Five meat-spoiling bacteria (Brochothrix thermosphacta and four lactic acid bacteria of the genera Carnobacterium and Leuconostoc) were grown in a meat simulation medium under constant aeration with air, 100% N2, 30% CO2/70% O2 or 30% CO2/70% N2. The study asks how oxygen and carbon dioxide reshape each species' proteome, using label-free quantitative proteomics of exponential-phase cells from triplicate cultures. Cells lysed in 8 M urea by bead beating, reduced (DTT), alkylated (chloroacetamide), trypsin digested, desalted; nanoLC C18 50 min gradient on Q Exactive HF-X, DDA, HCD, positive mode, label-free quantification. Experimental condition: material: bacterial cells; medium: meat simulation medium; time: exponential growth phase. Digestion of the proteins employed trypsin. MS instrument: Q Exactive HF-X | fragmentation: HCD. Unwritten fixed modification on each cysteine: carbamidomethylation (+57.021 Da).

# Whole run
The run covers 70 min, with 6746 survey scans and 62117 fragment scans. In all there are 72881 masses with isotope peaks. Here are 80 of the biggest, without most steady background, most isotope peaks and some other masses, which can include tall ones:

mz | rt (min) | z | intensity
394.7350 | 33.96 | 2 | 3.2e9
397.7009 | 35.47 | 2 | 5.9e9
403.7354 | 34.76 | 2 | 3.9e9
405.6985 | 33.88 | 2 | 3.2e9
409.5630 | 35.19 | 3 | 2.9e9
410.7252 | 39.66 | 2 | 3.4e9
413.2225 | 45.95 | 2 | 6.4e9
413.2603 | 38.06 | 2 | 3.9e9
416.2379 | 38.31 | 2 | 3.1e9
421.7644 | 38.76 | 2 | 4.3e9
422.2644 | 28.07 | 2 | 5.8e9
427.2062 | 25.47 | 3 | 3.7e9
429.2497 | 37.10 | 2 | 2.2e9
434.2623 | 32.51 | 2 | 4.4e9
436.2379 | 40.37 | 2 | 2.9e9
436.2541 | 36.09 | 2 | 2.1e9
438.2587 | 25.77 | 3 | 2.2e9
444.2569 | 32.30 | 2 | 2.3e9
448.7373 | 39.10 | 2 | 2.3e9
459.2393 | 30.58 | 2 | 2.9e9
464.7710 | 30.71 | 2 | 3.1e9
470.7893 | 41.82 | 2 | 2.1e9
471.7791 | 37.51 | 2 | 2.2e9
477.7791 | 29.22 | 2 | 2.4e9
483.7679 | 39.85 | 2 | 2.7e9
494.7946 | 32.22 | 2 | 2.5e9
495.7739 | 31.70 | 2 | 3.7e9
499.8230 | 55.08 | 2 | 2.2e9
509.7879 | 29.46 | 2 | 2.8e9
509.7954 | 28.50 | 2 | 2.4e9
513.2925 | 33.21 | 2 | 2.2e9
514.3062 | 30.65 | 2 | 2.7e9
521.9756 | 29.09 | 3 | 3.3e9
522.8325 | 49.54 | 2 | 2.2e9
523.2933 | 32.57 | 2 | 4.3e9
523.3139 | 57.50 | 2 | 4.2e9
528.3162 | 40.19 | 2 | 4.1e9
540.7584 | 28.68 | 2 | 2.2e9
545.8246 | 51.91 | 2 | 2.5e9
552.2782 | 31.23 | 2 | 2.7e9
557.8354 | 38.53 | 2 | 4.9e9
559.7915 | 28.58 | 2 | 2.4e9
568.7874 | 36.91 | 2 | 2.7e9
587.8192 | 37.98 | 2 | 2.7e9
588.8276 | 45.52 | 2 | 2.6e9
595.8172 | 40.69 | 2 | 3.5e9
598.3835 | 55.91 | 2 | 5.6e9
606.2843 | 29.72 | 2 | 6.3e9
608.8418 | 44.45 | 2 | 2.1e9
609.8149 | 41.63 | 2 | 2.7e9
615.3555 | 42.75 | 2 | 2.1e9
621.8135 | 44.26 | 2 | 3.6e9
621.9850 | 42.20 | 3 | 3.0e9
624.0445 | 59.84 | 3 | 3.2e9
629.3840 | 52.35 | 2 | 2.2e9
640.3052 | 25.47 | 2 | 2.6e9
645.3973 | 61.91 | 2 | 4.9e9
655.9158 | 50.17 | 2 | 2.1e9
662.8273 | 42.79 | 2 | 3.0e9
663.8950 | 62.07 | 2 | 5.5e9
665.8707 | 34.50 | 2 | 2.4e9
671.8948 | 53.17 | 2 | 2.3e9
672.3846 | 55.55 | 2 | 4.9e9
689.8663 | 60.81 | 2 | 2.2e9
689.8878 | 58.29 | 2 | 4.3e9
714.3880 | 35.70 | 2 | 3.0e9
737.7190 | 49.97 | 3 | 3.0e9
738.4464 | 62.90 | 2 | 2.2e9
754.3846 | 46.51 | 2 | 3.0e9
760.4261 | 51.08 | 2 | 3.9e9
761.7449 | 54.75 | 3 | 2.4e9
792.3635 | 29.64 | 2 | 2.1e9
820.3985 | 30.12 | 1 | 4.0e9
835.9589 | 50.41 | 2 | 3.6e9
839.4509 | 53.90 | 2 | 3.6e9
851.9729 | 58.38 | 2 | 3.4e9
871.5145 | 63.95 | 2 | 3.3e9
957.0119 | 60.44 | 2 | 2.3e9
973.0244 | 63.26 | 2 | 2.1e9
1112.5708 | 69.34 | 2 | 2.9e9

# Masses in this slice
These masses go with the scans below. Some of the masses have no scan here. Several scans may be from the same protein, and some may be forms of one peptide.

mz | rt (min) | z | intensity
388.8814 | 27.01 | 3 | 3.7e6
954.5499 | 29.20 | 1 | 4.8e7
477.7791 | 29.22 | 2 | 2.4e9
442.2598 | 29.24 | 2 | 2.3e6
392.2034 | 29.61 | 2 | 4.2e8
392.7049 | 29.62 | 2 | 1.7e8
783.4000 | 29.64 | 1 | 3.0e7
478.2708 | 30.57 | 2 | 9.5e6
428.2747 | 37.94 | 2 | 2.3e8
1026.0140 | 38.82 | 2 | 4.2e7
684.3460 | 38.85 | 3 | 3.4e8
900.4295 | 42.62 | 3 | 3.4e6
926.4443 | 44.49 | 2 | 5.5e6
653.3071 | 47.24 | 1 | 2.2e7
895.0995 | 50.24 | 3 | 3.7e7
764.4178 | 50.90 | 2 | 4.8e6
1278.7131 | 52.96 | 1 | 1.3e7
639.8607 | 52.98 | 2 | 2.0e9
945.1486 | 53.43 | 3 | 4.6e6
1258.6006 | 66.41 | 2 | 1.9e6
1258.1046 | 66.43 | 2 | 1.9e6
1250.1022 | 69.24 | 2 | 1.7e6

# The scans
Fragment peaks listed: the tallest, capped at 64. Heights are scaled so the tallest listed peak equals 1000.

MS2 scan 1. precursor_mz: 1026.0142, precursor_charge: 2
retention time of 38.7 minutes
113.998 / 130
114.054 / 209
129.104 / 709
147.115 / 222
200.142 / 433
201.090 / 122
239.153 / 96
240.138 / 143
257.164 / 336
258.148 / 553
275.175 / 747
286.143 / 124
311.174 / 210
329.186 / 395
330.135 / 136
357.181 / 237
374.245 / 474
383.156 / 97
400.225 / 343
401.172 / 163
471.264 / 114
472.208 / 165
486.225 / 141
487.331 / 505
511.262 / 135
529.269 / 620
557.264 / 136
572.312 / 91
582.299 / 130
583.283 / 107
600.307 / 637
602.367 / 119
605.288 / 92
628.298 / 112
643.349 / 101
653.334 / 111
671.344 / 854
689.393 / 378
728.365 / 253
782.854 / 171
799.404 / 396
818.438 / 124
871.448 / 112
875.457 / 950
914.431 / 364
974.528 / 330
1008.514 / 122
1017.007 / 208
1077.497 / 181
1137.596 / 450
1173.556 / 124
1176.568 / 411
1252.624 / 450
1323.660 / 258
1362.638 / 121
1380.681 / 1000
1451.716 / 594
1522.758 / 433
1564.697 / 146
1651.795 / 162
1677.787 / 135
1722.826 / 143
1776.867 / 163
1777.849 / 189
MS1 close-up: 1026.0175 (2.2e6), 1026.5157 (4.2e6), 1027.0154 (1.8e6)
Peak labels: 147.12 is y1, 275.18 is y2, 374.25 is y3, 487.33 is y4, 689.39 is y6, 818.44 is y7, 875.46 is y8, 974.53 is y9, 1137.60 is y10, 1252.62 is y11, 1323.66 is y12, 1380.68 is y13, 1451.72 is y14, 1522.76 is y15, 1651.80 is y16, 1722.83 is y17, 200.14 is b2, 329.19 is b3, 400.23 is b4, 529.27 is b5, 600.31 is b6, 671.34 is b7, 728.37 is b8, 799.40 is b9, 914.43 is b10, 1077.50 is b11, 1176.57 is b12, 1362.64 is b14, 1564.70 is b16, 782.85 is b16(2+), 1677.79 is b17, 1776.87 is b18, 129.10 is y1-18, 257.16 is y2-18, 258.15 is y2-17, 311.17 is b3-18, 511.26 is b5-18, 582.30 is b6-18, 583.28 is b6-17, 653.33 is b7-18, 572.31 is a6, 643.35 is a7, 1017.01 is precursor-18(2+), 201.09 is int(EA), 286.14 is int(VGE), 330.14 is int(EAE), 401.17 is int(EAEA)
Suggested sequence: AKEAEAAGADYVGESDLVQK (99%)
Source protein: Large ribosomal subunit protein uL1 (rplA, A0AAW8RDA6)

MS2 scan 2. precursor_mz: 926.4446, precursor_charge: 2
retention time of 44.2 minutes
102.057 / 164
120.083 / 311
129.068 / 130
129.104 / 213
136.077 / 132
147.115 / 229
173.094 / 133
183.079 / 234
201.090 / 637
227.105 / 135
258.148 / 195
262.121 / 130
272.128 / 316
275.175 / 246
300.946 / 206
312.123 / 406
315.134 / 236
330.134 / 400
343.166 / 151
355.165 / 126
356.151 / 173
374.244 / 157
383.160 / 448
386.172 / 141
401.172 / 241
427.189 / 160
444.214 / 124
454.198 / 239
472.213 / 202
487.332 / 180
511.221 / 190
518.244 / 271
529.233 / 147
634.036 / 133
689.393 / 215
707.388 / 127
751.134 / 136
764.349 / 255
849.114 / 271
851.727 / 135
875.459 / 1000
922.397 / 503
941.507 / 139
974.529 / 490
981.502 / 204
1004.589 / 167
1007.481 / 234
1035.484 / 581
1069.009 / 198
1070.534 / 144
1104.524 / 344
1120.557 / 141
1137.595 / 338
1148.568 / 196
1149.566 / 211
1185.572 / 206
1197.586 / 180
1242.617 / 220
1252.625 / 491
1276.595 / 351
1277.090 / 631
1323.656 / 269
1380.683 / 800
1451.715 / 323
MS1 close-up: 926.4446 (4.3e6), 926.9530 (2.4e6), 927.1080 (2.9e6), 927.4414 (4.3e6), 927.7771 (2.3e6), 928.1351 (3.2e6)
Relative to scan 1, the neutral mass is about 199.14 Da lighter. The peaks in common include that scan's y6, y8, y9, y10, y11, y12, y13 and y14. Shifted by that mass: scan 1's b4 to 201.09 (b2 here), b5 to 330.13 (b3 here), b6 to 401.17 (b4 here), b7 to 472.21 (b5 here), b8 to 529.23 (b6 here).
Peak labels: 147.12 is y1, 275.18 is y2, 374.24 is y3, 487.33 is y4, 689.39 is y6, 875.46 is y8, 974.53 is y9, 1137.60 is y10, 1252.63 is y11, 1323.66 is y12, 1380.68 is y13, 1451.72 is y14, 201.09 is b2, 330.13 is b3, 401.17 is b4, 472.21 is b5, 529.23 is b6, 129.10 is y1-18, 258.15 is y2-17, 183.08 is b2-18, 312.12 is b3-18, 383.16 is b4-18, 454.20 is b5-18, 511.22 is b6-18, 102.06 is a1, 173.09 is a2, 444.21 is a5, 129.07 is int(AG), 272.13 is int(AEA), 315.13 is int(AGAD), 343.17 is int(AEAA), 136.08 is imm Y
Suggested sequence: EAEAAGADYVGESDLVQK (99%)
Source protein: Large ribosomal subunit protein uL1 (rplA, A0AAW8RDA6)

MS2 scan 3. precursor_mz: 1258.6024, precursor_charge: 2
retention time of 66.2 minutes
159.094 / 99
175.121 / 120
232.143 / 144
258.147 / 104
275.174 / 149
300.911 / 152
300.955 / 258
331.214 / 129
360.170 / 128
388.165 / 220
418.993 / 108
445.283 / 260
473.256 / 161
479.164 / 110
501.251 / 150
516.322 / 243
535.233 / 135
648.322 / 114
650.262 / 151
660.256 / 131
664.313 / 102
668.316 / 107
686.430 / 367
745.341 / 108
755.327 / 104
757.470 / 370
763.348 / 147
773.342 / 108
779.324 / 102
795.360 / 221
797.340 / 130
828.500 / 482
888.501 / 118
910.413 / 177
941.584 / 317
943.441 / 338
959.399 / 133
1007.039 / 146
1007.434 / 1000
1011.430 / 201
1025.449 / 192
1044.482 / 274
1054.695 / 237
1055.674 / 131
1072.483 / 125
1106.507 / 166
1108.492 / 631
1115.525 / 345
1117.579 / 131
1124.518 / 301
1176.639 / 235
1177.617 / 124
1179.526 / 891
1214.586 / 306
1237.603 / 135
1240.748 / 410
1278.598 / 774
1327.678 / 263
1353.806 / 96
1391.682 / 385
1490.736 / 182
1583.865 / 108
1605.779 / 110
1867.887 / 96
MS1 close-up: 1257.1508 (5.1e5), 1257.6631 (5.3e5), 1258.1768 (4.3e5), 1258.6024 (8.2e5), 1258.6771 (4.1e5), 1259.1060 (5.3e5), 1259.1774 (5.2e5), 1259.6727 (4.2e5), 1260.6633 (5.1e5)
Peak labels: 175.12 is y1, 232.14 is y2, 331.21 is y3, 664.31 is y6, 795.36 is y7, 1007.43 is y9, 1108.49 is y10, 1179.53 is y11, 1278.60 is y12, 1391.68 is y13, 1490.74 is y14, 1605.78 is y15, 1867.89 is y17, 258.15 is b3, 501.25 is b5, 648.32 is b6, 763.35 is b7, 910.41 is b8, 1025.45 is b9, 1124.52 is b10, 1237.60 is b11, 943.44 is y9-64, 1115.53 is y11-64, 1327.68 is y13-64, 745.34 is b7-18, 1106.51 is b10-18, 473.26 is a5, 388.17 is int(SGGW), 159.09 is imm W
Suggested sequence: ISGGWFDFDVIVATPDMM[Oxidation]GEVGR at M+1 (90%) / ISGGWFDFDVIVATPDM[Oxidation]MGEVGR at M+1 (5%)
Source protein: Large ribosomal subunit protein uL1 (rplA, A0AAW8RDA6)

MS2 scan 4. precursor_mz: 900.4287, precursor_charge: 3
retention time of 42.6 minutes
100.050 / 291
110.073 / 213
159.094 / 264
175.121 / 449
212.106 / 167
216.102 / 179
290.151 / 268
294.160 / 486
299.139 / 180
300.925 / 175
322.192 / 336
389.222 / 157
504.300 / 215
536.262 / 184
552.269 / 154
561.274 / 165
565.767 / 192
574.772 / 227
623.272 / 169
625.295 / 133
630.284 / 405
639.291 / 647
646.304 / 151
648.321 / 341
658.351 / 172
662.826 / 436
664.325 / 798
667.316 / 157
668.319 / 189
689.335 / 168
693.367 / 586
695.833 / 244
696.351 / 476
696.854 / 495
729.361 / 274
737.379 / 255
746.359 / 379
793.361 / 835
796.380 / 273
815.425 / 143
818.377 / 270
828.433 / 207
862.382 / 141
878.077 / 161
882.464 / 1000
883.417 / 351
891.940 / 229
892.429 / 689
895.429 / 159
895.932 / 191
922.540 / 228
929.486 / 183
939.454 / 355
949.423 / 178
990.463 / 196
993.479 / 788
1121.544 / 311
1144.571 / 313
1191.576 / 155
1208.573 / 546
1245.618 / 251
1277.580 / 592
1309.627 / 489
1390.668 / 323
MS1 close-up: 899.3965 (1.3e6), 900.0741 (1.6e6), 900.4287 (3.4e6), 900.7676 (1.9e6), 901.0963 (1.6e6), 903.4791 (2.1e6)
Peak labels: 175.12 is y1, 290.15 is y2, 389.22 is y3, 536.26 is y4, 793.36 is y6, 892.43 is y7, 993.48 is y8, 1121.54 is y9, 561.27 is y9(2+), 1208.57 is y10, 1309.63 is y11, 294.16 is b3, 504.30 is b5, 664.33 is b6, 990.46 is b9, 574.77 is b11(2+), 1277.58 is b12, 639.29 is b12(2+), 1390.67 is b13, 695.83 is b13(2+), 746.36 is b14(2+), 646.30 is y5-18, 729.36 is y6-64, 828.43 is y7-64, 929.49 is y8-64, 552.27 is y9-18(2+), 1144.57 is y10-64, 1245.62 is y11-64, 565.77 is b11-18(2+), 630.28 is b12-18(2+), 895.43 is b17-18(2+), 212.11 is int(PN), 216.10 is int(SQ), 110.07 is imm H, 895.93 is b17-18(2+)+i
Suggested sequence: VGHPICPNDGTEITSQTVEQM[Oxidation]VDR (99%)
Source protein: UvrABC system protein A (uvrA, A0A2R7ZYT8)

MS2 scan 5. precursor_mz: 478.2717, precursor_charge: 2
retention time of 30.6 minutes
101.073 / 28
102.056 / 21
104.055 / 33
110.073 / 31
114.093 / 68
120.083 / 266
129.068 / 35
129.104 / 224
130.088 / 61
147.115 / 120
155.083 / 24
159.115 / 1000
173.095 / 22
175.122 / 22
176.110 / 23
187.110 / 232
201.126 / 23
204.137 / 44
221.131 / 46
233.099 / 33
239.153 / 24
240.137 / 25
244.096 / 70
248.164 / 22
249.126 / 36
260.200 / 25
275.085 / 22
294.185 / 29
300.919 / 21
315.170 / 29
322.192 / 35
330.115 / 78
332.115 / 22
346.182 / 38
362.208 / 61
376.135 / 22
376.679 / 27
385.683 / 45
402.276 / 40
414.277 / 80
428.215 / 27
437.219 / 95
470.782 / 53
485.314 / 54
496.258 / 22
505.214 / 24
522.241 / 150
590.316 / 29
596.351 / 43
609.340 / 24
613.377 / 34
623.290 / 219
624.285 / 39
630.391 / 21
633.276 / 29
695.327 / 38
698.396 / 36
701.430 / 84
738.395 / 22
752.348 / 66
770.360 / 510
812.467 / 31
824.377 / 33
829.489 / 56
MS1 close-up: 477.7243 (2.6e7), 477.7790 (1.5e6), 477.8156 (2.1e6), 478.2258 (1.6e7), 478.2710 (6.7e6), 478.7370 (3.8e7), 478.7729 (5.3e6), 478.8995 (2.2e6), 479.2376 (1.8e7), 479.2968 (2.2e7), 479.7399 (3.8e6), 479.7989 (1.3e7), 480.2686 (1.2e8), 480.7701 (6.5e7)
Peak labels: 147.12 is y1, 204.14 is y2, 414.28 is y4, 485.31 is y5, 613.38 is y6, 129.07 is b2, 244.10 is b3, 129.10 is y1-18, 130.09 is y1-17, 187.11 is y2-17, 596.35 is y6-17, 101.07 is a2
Suggested sequence: AGN[Deamidated]VQAPIGK (99%)
Source protein: Large ribosomal subunit protein uL1 (rplA, A0AAW8RDA6)

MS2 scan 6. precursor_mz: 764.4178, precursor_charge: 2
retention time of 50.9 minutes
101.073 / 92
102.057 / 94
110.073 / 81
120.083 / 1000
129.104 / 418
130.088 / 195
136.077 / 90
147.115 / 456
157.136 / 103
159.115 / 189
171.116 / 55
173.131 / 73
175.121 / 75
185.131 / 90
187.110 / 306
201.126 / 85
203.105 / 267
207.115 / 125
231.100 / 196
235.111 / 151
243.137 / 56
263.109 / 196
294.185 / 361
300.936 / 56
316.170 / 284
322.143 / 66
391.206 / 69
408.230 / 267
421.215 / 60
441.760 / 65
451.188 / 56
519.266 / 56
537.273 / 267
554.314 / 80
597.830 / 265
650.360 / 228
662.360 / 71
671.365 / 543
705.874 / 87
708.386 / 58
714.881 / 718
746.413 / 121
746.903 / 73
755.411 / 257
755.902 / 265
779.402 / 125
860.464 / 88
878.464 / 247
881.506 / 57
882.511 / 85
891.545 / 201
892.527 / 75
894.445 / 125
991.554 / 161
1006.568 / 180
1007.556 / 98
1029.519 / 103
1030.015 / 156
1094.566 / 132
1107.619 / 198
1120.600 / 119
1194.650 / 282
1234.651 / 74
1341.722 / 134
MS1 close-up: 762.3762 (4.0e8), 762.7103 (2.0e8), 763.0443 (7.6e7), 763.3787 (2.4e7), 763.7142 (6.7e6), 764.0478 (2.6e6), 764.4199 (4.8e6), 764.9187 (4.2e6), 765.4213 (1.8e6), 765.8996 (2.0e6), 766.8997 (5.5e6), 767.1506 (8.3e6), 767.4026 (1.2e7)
Peak labels: 147.12 is y1, 294.19 is y2, 408.23 is y3, 537.27 is y4, 650.36 is y5, 891.55 is y7, 1006.57 is y8, 1107.62 is y9, 554.31 is y9(2+), 1194.65 is y10, 597.83 is y10(2+), 1341.72 is y11, 671.37 is y11(2+), 714.88 is y12(2+), 187.11 is b2, 421.22 is b4, 991.55 is b9, 1120.60 is b10, 1234.65 is b11, 129.10 is y1-18, 130.09 is y1-17, 391.21 is y3-17, 519.27 is y4-18, 746.41 is y6-17, 662.36 is y11-18(2+), 705.87 is y12-18(2+), 316.17 is b3-18, 860.46 is b8-18, 159.12 is a2, 755.41 is precursor-18(2+), 755.90 is precursor-17(2+), 207.12 is int(SF-28), 235.11 is int(SF), 243.14 is int(IE), 322.14 is int(SFS), 451.19 is int(FSTD), 102.06 is imm E, 120.08 is imm F
Suggested sequence: VSFSTDKLIENFK (99%)
Source protein: Large ribosomal subunit protein uL1 (rplA, A0AAW8RDA6)

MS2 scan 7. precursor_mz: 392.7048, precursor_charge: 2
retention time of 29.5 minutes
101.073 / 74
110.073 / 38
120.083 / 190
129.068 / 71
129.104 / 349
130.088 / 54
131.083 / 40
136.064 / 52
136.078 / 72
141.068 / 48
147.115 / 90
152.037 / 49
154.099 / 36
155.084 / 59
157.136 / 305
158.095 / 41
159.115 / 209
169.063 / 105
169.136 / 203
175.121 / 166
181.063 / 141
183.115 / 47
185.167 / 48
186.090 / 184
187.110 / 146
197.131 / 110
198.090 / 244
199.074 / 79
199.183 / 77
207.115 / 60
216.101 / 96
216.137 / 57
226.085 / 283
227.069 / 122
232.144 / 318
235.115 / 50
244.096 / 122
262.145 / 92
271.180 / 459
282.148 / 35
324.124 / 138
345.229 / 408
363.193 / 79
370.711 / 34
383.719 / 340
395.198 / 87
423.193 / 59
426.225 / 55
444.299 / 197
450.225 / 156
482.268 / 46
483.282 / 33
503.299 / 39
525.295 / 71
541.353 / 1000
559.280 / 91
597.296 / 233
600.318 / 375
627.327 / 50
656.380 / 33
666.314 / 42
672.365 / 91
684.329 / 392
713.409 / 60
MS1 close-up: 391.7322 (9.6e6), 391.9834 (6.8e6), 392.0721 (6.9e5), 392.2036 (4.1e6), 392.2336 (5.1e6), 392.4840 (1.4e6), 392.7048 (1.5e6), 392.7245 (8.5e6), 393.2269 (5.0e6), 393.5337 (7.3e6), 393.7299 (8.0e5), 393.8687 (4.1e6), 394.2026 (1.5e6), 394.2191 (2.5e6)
Peak labels: 147.12 is y1, 262.15 is y2, 363.19 is y3, 450.23 is y4, 597.30 is y5, 684.33 is y6, 187.11 is b2, 129.10 is y1-18, 130.09 is y1-17, 666.31 is y6-18, 159.12 is a2, 120.08 is imm F
Suggested sequence: VSFSTDK at M+1 (99%)
Source protein: Large ribosomal subunit protein uL1 (rplA, A0AAW8RDA6)

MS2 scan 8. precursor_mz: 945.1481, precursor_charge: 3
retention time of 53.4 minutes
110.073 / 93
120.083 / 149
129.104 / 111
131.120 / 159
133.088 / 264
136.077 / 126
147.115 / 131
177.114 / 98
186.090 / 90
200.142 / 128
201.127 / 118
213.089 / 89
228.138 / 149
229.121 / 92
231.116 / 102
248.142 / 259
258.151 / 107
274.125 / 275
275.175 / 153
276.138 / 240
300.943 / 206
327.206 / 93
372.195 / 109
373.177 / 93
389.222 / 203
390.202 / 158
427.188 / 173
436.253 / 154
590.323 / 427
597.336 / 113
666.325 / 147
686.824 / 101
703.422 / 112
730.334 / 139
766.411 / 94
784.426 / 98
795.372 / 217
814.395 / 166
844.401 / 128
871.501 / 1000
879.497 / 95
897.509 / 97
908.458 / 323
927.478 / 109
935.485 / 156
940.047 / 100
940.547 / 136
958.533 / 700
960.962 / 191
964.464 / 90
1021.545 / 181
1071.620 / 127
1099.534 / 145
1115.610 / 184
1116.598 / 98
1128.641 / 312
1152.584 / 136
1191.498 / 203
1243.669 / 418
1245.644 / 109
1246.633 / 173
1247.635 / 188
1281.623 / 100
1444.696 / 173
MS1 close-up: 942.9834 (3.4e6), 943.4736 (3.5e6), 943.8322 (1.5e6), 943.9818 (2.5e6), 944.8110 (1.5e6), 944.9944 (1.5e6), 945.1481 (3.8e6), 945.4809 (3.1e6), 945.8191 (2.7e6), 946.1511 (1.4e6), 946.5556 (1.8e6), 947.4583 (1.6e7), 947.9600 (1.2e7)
Peak labels: 147.12 is y1, 275.18 is y2, 390.20 is y3, 590.32 is y5, 871.50 is y8, 436.25 is y8(2+), 958.53 is y9, 1071.62 is y10, 1128.64 is y11, 1243.67 is y12, 935.49 is y18(2+), 276.14 is b2, 389.22 is b3, 964.46 is b8, 129.10 is y1-18, 258.15 is y2-17, 373.18 is y3-17, 372.20 is b3-17, 686.82 is b12-18(2+), 730.33 is b13-18(2+), 844.40 is b15-18(2+), 248.14 is a2, 186.09 is int(GQ), 201.13 is int(SI), 213.09 is int(PD), 229.12 is int(ID), 427.19 is int(PDVD), 597.34 is int(PAISID), 120.08 is imm F
Suggested sequence: QFLGQM[Oxidation]DKPDVDSIDGLSPAISIDQK (90%)
Source protein: UvrABC system protein A (uvrA, A0A2R7ZYT8)

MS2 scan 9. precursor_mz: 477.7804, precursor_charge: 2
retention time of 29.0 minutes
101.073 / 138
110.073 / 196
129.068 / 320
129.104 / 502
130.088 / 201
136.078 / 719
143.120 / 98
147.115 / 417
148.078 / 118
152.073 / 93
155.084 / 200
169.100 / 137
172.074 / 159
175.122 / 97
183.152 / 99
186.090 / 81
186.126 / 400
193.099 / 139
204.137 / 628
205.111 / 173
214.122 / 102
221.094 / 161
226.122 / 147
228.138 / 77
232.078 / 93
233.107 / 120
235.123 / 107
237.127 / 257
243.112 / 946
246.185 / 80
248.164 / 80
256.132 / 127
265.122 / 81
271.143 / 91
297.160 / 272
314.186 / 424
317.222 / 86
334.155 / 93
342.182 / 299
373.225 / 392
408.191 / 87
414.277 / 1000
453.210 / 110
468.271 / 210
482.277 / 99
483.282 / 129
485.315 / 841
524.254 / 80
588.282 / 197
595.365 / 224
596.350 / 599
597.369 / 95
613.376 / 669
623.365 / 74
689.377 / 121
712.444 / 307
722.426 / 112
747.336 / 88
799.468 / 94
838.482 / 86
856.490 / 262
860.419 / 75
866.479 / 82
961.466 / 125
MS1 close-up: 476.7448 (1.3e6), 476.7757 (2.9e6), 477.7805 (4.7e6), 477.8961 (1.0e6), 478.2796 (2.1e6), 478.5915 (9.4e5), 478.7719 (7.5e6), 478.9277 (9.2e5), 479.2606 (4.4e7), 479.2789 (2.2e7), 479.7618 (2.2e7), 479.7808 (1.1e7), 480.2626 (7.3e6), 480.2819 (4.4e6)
Against scan 5, this peptide measures about 0.98 Da lighter. Shared peaks include that scan's b2, y1, y2, y4, y5 and y6. Moved by the same mass: scan 5's b3 to 243.11.
Peak labels: 147.12 is y1, 204.14 is y2, 317.22 is y3, 414.28 is y4, 485.32 is y5, 613.38 is y6, 712.44 is y7, 129.07 is b2, 243.11 is b3, 342.18 is b4, 129.10 is y1-18, 130.09 is y1-17, 186.13 is y2-18, 596.35 is y6-17, 866.48 is y9-17, 524.25 is b6-17, 101.07 is a2, 314.19 is a4, 169.10 is int(AP), 172.07 is int(GN), 214.12 is int(NV), 228.14 is int(VQ), 271.14 is int(GNV), 297.16 is int(QAP)
Suggested sequence: AGNVQAPIGK (99%)
Source protein: Large ribosomal subunit protein uL1 (rplA, A0AAW8RDA6)

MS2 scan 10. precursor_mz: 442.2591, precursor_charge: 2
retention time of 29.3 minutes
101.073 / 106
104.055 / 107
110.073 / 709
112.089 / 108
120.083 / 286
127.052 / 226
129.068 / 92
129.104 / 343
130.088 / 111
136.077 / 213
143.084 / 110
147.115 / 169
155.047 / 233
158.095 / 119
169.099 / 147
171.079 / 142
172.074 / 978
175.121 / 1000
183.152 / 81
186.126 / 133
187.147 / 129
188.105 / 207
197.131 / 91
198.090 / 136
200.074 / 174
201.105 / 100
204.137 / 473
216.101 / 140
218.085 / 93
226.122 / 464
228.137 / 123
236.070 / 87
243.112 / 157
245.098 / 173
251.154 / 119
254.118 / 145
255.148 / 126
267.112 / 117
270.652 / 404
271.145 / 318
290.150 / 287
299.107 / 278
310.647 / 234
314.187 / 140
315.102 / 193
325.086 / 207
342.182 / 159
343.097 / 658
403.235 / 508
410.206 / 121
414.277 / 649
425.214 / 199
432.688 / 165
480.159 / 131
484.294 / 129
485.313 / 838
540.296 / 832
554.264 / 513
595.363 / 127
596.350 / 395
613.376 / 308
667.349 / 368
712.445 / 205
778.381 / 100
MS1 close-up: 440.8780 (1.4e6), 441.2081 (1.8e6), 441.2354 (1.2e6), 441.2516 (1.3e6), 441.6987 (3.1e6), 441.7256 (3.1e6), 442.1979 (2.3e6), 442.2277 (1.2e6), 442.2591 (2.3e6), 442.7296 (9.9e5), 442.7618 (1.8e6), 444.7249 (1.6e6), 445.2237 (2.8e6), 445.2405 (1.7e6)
Relative to scan 9, this peptide measures about 71.04 Da lighter. The two peak together, so the shorter may have broken off the longer in the ion source. Recurring here: scan 9's y1, y2, y4, y5, y6 and y7. Moved by the same mass: scan 9's b3 to 172.07 (b2 here), b4 to 271.15 (b3 here).
Peak labels: 147.12 is y1, 204.14 is y2, 414.28 is y4, 485.31 is y5, 613.38 is y6, 712.45 is y7, 172.07 is b2, 271.15 is b3, 129.10 is y1-18, 130.09 is y1-17, 186.13 is y2-18, 596.35 is y6-17, 155.05 is b2-17, 254.12 is b3-17, 342.18 is int(NVQ), 101.07 is imm Q
Suggested sequence: GNVQAPIGK (99%)
Source protein: Large ribosomal subunit protein uL1 (rplA, A0AAW8RDA6)

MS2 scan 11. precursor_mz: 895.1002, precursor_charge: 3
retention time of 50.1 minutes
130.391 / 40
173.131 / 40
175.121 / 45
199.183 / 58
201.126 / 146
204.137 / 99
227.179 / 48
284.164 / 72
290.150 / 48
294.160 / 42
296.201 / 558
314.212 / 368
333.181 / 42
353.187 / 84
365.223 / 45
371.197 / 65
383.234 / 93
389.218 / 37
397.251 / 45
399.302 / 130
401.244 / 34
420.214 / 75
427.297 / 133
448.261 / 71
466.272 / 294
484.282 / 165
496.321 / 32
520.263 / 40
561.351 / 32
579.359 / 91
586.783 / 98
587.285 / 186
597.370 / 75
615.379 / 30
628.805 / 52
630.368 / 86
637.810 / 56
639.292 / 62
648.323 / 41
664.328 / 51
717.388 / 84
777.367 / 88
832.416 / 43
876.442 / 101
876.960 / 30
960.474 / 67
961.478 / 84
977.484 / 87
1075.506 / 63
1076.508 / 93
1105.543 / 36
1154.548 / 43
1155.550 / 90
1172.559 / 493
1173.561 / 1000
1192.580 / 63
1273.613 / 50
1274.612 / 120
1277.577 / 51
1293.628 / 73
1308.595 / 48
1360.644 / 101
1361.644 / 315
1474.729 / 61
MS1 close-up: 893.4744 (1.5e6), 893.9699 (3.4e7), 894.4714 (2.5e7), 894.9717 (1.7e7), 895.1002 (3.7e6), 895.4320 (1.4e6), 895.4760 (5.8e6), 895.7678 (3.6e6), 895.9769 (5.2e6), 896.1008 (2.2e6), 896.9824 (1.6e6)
Relative to scan 4, this peptide measures about 15.99 Da lighter. The peaks in common include that scan's b3, b6, b12, b12(2+), y1, y2 and y3. Shifted by that mass: scan 4's y4 to 520.26, y6 to 777.37, y7 to 876.44, y8 to 977.48, y9 to 1105.54.
Peak labels: 175.12 is y1, 290.15 is y2, 389.22 is y3, 520.26 is y4, 648.32 is y5, 777.37 is y6, 876.44 is y7, 977.48 is y8, 1105.54 is y9, 1192.58 is y10, 1293.63 is y11, 294.16 is b3, 664.33 is b6, 1277.58 is b12, 639.29 is b12(2+)
Suggested sequence: VGHPICPNDGTEITSQTVEQMVDR (90%)
Source protein: UvrABC system protein A (uvrA, A0A2R7ZYT8)

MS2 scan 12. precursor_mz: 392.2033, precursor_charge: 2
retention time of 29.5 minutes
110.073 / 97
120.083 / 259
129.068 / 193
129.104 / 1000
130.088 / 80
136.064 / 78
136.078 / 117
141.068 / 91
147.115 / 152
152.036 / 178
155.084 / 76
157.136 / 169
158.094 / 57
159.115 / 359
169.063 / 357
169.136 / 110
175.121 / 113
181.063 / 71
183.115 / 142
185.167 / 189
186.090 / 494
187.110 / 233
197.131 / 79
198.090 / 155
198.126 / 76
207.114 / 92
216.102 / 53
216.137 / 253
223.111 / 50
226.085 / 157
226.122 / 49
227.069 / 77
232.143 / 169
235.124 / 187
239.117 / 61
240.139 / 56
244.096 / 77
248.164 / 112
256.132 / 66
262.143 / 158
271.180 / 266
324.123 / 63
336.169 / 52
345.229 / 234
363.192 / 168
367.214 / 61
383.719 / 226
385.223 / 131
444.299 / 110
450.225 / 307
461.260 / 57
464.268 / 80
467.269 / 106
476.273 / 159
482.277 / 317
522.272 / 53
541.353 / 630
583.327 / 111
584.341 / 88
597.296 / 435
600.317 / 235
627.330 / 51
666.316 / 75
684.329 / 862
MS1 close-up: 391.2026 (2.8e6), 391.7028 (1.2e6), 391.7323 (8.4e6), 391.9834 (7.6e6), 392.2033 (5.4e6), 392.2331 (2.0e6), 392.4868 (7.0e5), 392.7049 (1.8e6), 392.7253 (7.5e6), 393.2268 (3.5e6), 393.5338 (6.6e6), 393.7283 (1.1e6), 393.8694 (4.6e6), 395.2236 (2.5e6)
Compared with scan 6, this peptide measures about 744.43 Da lighter. Shared peaks include scan 6's b2 and y1. Shifted by that mass: scan 6's y8 to 262.14 (y2 here), y9 to 363.19 (y3 here), y10 to 450.23 (y4 here), y11 to 597.30 (y5 here).
Peak labels: 147.12 is y1, 262.14 is y2, 363.19 is y3, 450.23 is y4, 597.30 is y5, 684.33 is y6, 187.11 is b2, 129.10 is y1-18, 130.09 is y1-17, 666.32 is y6-18, 159.12 is a2, 120.08 is imm F
Suggested sequence: VSFSTDK (99%)
Source protein: Large ribosomal subunit protein uL1 (rplA, A0AAW8RDA6)

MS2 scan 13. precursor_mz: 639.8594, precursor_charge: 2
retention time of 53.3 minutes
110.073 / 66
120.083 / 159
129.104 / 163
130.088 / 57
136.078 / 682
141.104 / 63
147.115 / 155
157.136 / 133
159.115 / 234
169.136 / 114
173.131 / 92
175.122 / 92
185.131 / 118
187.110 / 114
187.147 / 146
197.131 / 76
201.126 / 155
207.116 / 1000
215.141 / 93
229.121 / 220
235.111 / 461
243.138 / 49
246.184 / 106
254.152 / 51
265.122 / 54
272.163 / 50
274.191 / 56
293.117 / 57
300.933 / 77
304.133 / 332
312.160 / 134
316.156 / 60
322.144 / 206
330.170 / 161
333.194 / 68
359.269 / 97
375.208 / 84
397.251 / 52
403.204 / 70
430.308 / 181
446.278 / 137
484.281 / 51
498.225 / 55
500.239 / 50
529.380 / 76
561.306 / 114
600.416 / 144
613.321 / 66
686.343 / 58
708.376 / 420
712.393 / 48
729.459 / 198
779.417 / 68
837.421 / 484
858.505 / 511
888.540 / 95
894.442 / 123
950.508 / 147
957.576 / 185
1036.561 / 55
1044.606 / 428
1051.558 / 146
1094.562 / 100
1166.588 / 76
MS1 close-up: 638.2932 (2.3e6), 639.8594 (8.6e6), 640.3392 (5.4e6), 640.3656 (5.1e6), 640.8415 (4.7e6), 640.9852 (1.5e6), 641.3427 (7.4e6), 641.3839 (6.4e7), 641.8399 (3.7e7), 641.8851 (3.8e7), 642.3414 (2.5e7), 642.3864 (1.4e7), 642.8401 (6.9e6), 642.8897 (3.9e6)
Peak labels: 147.12 is y1, 246.18 is y2, 359.27 is y3, 430.31 is y4, 529.38 is y5, 600.42 is y6, 729.46 is y7, 858.51 is y8, 957.58 is y9, 1044.61 is y10, 235.11 is b2, 322.14 is b3, 129.10 is y1-18, 130.09 is y1-17, 304.13 is b3-18, 403.20 is b4-18, 207.12 is a2, 157.14 is int(AL-28), 159.12 is int(SV-28), 185.13 is int(AL), 187.11 is int(SV), 316.16 is int(SVE), 136.08 is imm Y
Suggested sequence: AYSVEEAVALVK (99%)
Source protein: Large ribosomal subunit protein uL1 (rplA, A0AAW8RDA6)
Another precursor seems to contribute: LDTLEFDLSAR, charge 2, m/z 640.34; its peaks: 175.12 is y1, 229.12 is b2, 330.17 is b3, 333.19 is y3, 446.28 is y4, 561.31 is y5, 708.38 is y6, 837.42 is y7, 950.51 is y8, 1051.56 is y9, 1166.59 is y10

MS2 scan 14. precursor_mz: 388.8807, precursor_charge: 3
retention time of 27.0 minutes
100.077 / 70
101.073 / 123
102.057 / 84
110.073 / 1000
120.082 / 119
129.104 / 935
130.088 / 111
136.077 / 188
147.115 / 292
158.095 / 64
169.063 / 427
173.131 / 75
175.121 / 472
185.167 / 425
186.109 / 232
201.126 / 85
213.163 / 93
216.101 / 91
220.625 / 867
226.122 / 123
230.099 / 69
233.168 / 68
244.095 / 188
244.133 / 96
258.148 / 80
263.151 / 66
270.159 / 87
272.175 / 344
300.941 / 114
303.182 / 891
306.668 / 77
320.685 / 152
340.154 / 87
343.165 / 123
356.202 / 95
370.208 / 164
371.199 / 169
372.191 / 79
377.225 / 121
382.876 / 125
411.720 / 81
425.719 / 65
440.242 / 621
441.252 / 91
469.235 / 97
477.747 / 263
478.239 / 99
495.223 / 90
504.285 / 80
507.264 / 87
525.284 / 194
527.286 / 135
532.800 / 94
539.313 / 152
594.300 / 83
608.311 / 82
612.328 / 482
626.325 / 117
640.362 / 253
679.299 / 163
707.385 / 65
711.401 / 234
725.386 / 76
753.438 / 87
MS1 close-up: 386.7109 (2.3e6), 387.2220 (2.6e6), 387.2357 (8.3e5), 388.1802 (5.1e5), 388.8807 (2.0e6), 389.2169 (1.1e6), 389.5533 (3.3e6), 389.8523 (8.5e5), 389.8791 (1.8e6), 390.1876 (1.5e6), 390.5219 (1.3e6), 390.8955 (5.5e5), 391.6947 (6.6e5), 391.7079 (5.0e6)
Peak labels: 175.12 is y1, 303.18 is y3, 440.24 is y4, 220.63 is y4(2+), 539.31 is y5, 270.16 is y5(2+), 640.36 is y6, 320.69 is y6(2+), 753.44 is y7, 377.23 is y7(2+), 169.06 is b2, 626.33 is b6, 725.39 is b7, 158.10 is y1-17, 507.26 is b5-18, 608.31 is b6-18, 707.39 is b7-18, 382.88 is precursor-18(3+), 173.13 is int(TV-28), 201.13 is int(TV), 244.13 is int(DK), 110.07 is imm H
Suggested sequence: AN[Ammonia-loss]DKITVHGAR (75%)
Source protein: UvrABC system protein A (uvrA, A0A2R7ZYT8), if the peptide is right

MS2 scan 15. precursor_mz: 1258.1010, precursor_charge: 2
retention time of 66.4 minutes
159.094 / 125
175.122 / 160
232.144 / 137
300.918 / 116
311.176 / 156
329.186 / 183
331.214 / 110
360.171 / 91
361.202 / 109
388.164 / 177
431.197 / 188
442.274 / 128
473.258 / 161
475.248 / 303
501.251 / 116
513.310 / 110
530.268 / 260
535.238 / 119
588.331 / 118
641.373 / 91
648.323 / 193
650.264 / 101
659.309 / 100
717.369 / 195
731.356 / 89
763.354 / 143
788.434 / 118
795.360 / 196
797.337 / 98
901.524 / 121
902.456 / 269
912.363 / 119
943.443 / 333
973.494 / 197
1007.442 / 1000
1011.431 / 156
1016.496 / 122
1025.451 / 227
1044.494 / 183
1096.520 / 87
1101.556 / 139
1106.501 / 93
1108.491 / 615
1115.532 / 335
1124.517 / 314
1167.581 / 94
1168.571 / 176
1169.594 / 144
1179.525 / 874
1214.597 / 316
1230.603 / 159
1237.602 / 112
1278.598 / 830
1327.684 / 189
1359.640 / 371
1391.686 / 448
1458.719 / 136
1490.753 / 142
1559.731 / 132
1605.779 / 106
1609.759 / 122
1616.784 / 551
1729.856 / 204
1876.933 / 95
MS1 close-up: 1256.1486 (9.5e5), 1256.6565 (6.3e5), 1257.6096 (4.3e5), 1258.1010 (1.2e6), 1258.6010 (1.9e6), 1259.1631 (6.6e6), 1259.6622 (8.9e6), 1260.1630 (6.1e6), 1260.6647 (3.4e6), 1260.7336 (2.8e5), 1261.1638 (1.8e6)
Peak labels: 175.12 is y1, 232.14 is y2, 331.21 is y3, 795.36 is y7, 1007.44 is y9, 1108.49 is y10, 1179.53 is y11, 1278.60 is y12, 1391.69 is y13, 1490.75 is y14, 1605.78 is y15, 501.25 is b5, 648.32 is b6, 763.35 is b7, 1025.45 is b9, 1124.52 is b10, 1237.60 is b11, 731.36 is y7-64, 943.44 is y9-64, 1044.49 is y10-64, 1115.53 is y11-64, 1214.60 is y12-64, 1327.68 is y13-64, 1106.50 is b10-18, 473.26 is a5, 1096.52 is a10, 388.16 is int(SGGW), 159.09 is imm W
Suggested sequence: ISGGWFDFDVIVATPDM[Oxidation]MGEVGR (75%) / ISGGWFDFDVIVATPDMM[Oxidation]GEVGR (25%)
Source protein: Large ribosomal subunit protein uL1 (rplA, A0AAW8RDA6)

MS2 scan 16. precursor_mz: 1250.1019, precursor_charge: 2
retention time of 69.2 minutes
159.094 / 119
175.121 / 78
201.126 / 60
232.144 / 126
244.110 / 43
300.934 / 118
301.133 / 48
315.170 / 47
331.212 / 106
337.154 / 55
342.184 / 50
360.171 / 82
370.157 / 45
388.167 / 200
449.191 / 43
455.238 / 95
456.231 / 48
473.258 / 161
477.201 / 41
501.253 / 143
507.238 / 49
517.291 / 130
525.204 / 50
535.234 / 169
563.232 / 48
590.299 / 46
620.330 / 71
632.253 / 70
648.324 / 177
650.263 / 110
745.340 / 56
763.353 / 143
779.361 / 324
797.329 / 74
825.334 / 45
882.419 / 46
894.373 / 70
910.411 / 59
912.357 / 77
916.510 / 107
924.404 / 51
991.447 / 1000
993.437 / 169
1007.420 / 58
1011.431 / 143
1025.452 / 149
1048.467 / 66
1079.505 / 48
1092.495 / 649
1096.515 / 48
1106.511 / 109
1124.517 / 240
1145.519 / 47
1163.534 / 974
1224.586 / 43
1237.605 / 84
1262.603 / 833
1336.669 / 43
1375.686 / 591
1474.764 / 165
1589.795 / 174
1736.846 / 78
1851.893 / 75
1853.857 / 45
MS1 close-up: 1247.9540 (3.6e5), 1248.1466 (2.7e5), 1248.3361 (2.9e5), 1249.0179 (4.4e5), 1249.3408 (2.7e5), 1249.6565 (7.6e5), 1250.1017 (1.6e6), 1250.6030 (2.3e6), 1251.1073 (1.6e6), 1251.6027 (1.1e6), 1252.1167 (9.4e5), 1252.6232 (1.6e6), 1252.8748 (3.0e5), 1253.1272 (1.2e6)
Peak labels: 175.12 is y1, 232.14 is y2, 331.21 is y3, 779.36 is y7, 991.45 is y9, 1092.50 is y10, 1163.53 is y11, 1262.60 is y12, 1375.69 is y13, 1474.76 is y14, 1589.80 is y15, 1736.85 is y16, 201.13 is b2, 315.17 is b4, 501.25 is b5, 648.32 is b6, 763.35 is b7, 910.41 is b8, 1025.45 is b9, 1124.52 is b10, 1237.61 is b11, 1336.67 is b12, 1851.89 is b17, 1145.52 is y11-18, 745.34 is b7-18, 1106.51 is b10-18, 473.26 is a5, 620.33 is a6, 244.11 is int(GW), 301.13 is int(GGW), 388.17 is int(SGGW), 449.19 is int(WFD), 477.20 is int(DFDV), 525.20 is int(FDFD), 159.09 is imm W
Suggested sequence: ISGGWFDFDVIVATPDMMGEVGR (99%)
Source protein: Large ribosomal subunit protein uL1 (rplA, A0AAW8RDA6)

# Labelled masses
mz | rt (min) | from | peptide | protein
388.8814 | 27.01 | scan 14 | AN[Ammonia-loss]DKITVHGAR (uncertain) | uvrA, if the peptide is right
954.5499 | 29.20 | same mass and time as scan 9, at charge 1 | AGNVQAPIGK | rplA
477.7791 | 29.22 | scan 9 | AGNVQAPIGK | rplA
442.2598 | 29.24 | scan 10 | GNVQAPIGK | rplA
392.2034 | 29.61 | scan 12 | VSFSTDK | rplA
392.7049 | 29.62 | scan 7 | VSFSTDK at M+1 | rplA
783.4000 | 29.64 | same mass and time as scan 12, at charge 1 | VSFSTDK | rplA
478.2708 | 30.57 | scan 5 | AGN[Deamidated]VQAPIGK | rplA
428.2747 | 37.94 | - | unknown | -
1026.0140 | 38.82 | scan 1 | AKEAEAAGADYVGESDLVQK | rplA
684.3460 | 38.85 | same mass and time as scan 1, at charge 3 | AKEAEAAGADYVGESDLVQK | rplA
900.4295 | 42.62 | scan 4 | VGHPICPNDGTEITSQTVEQM[Oxidation]VDR | uvrA
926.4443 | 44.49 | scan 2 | EAEAAGADYVGESDLVQK | rplA
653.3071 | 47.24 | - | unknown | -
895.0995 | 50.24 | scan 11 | VGHPICPNDGTEITSQTVEQMVDR | uvrA
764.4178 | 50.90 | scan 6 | VSFSTDKLIENFK | rplA
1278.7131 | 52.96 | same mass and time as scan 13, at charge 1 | AYSVEEAVALVK | rplA
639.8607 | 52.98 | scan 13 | AYSVEEAVALVK | rplA
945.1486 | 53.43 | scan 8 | QFLGQM[Oxidation]DKPDVDSIDGLSPAISIDQK | uvrA
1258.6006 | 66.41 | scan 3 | ISGGWFDFDVIVATPDMM[Oxidation]GEVGR at M+1 (site uncertain) | rplA
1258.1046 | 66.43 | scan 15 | ISGGWFDFDVIVATPDM[Oxidation]MGEVGR (site uncertain) | rplA
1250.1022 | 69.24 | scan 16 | ISGGWFDFDVIVATPDMMGEVGR | rplA

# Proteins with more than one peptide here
- Scans 1, 2, 3, 5, 6, 7, 9, 10, 12, 13, 15 and 16: 8 peptides of Large ribosomal subunit protein uL1 (rplA, A0AAW8RDA6). These scans cover residues 20-31, 84-126 and 168-190 of its 229 residues.
- Scans 4, 8 and 11: 2 peptides of UvrABC system protein A (uvrA, A0A2R7ZYT8). These scans cover residues 65-90 and 117-140 of its 947 residues. Scan 14 may belong here too.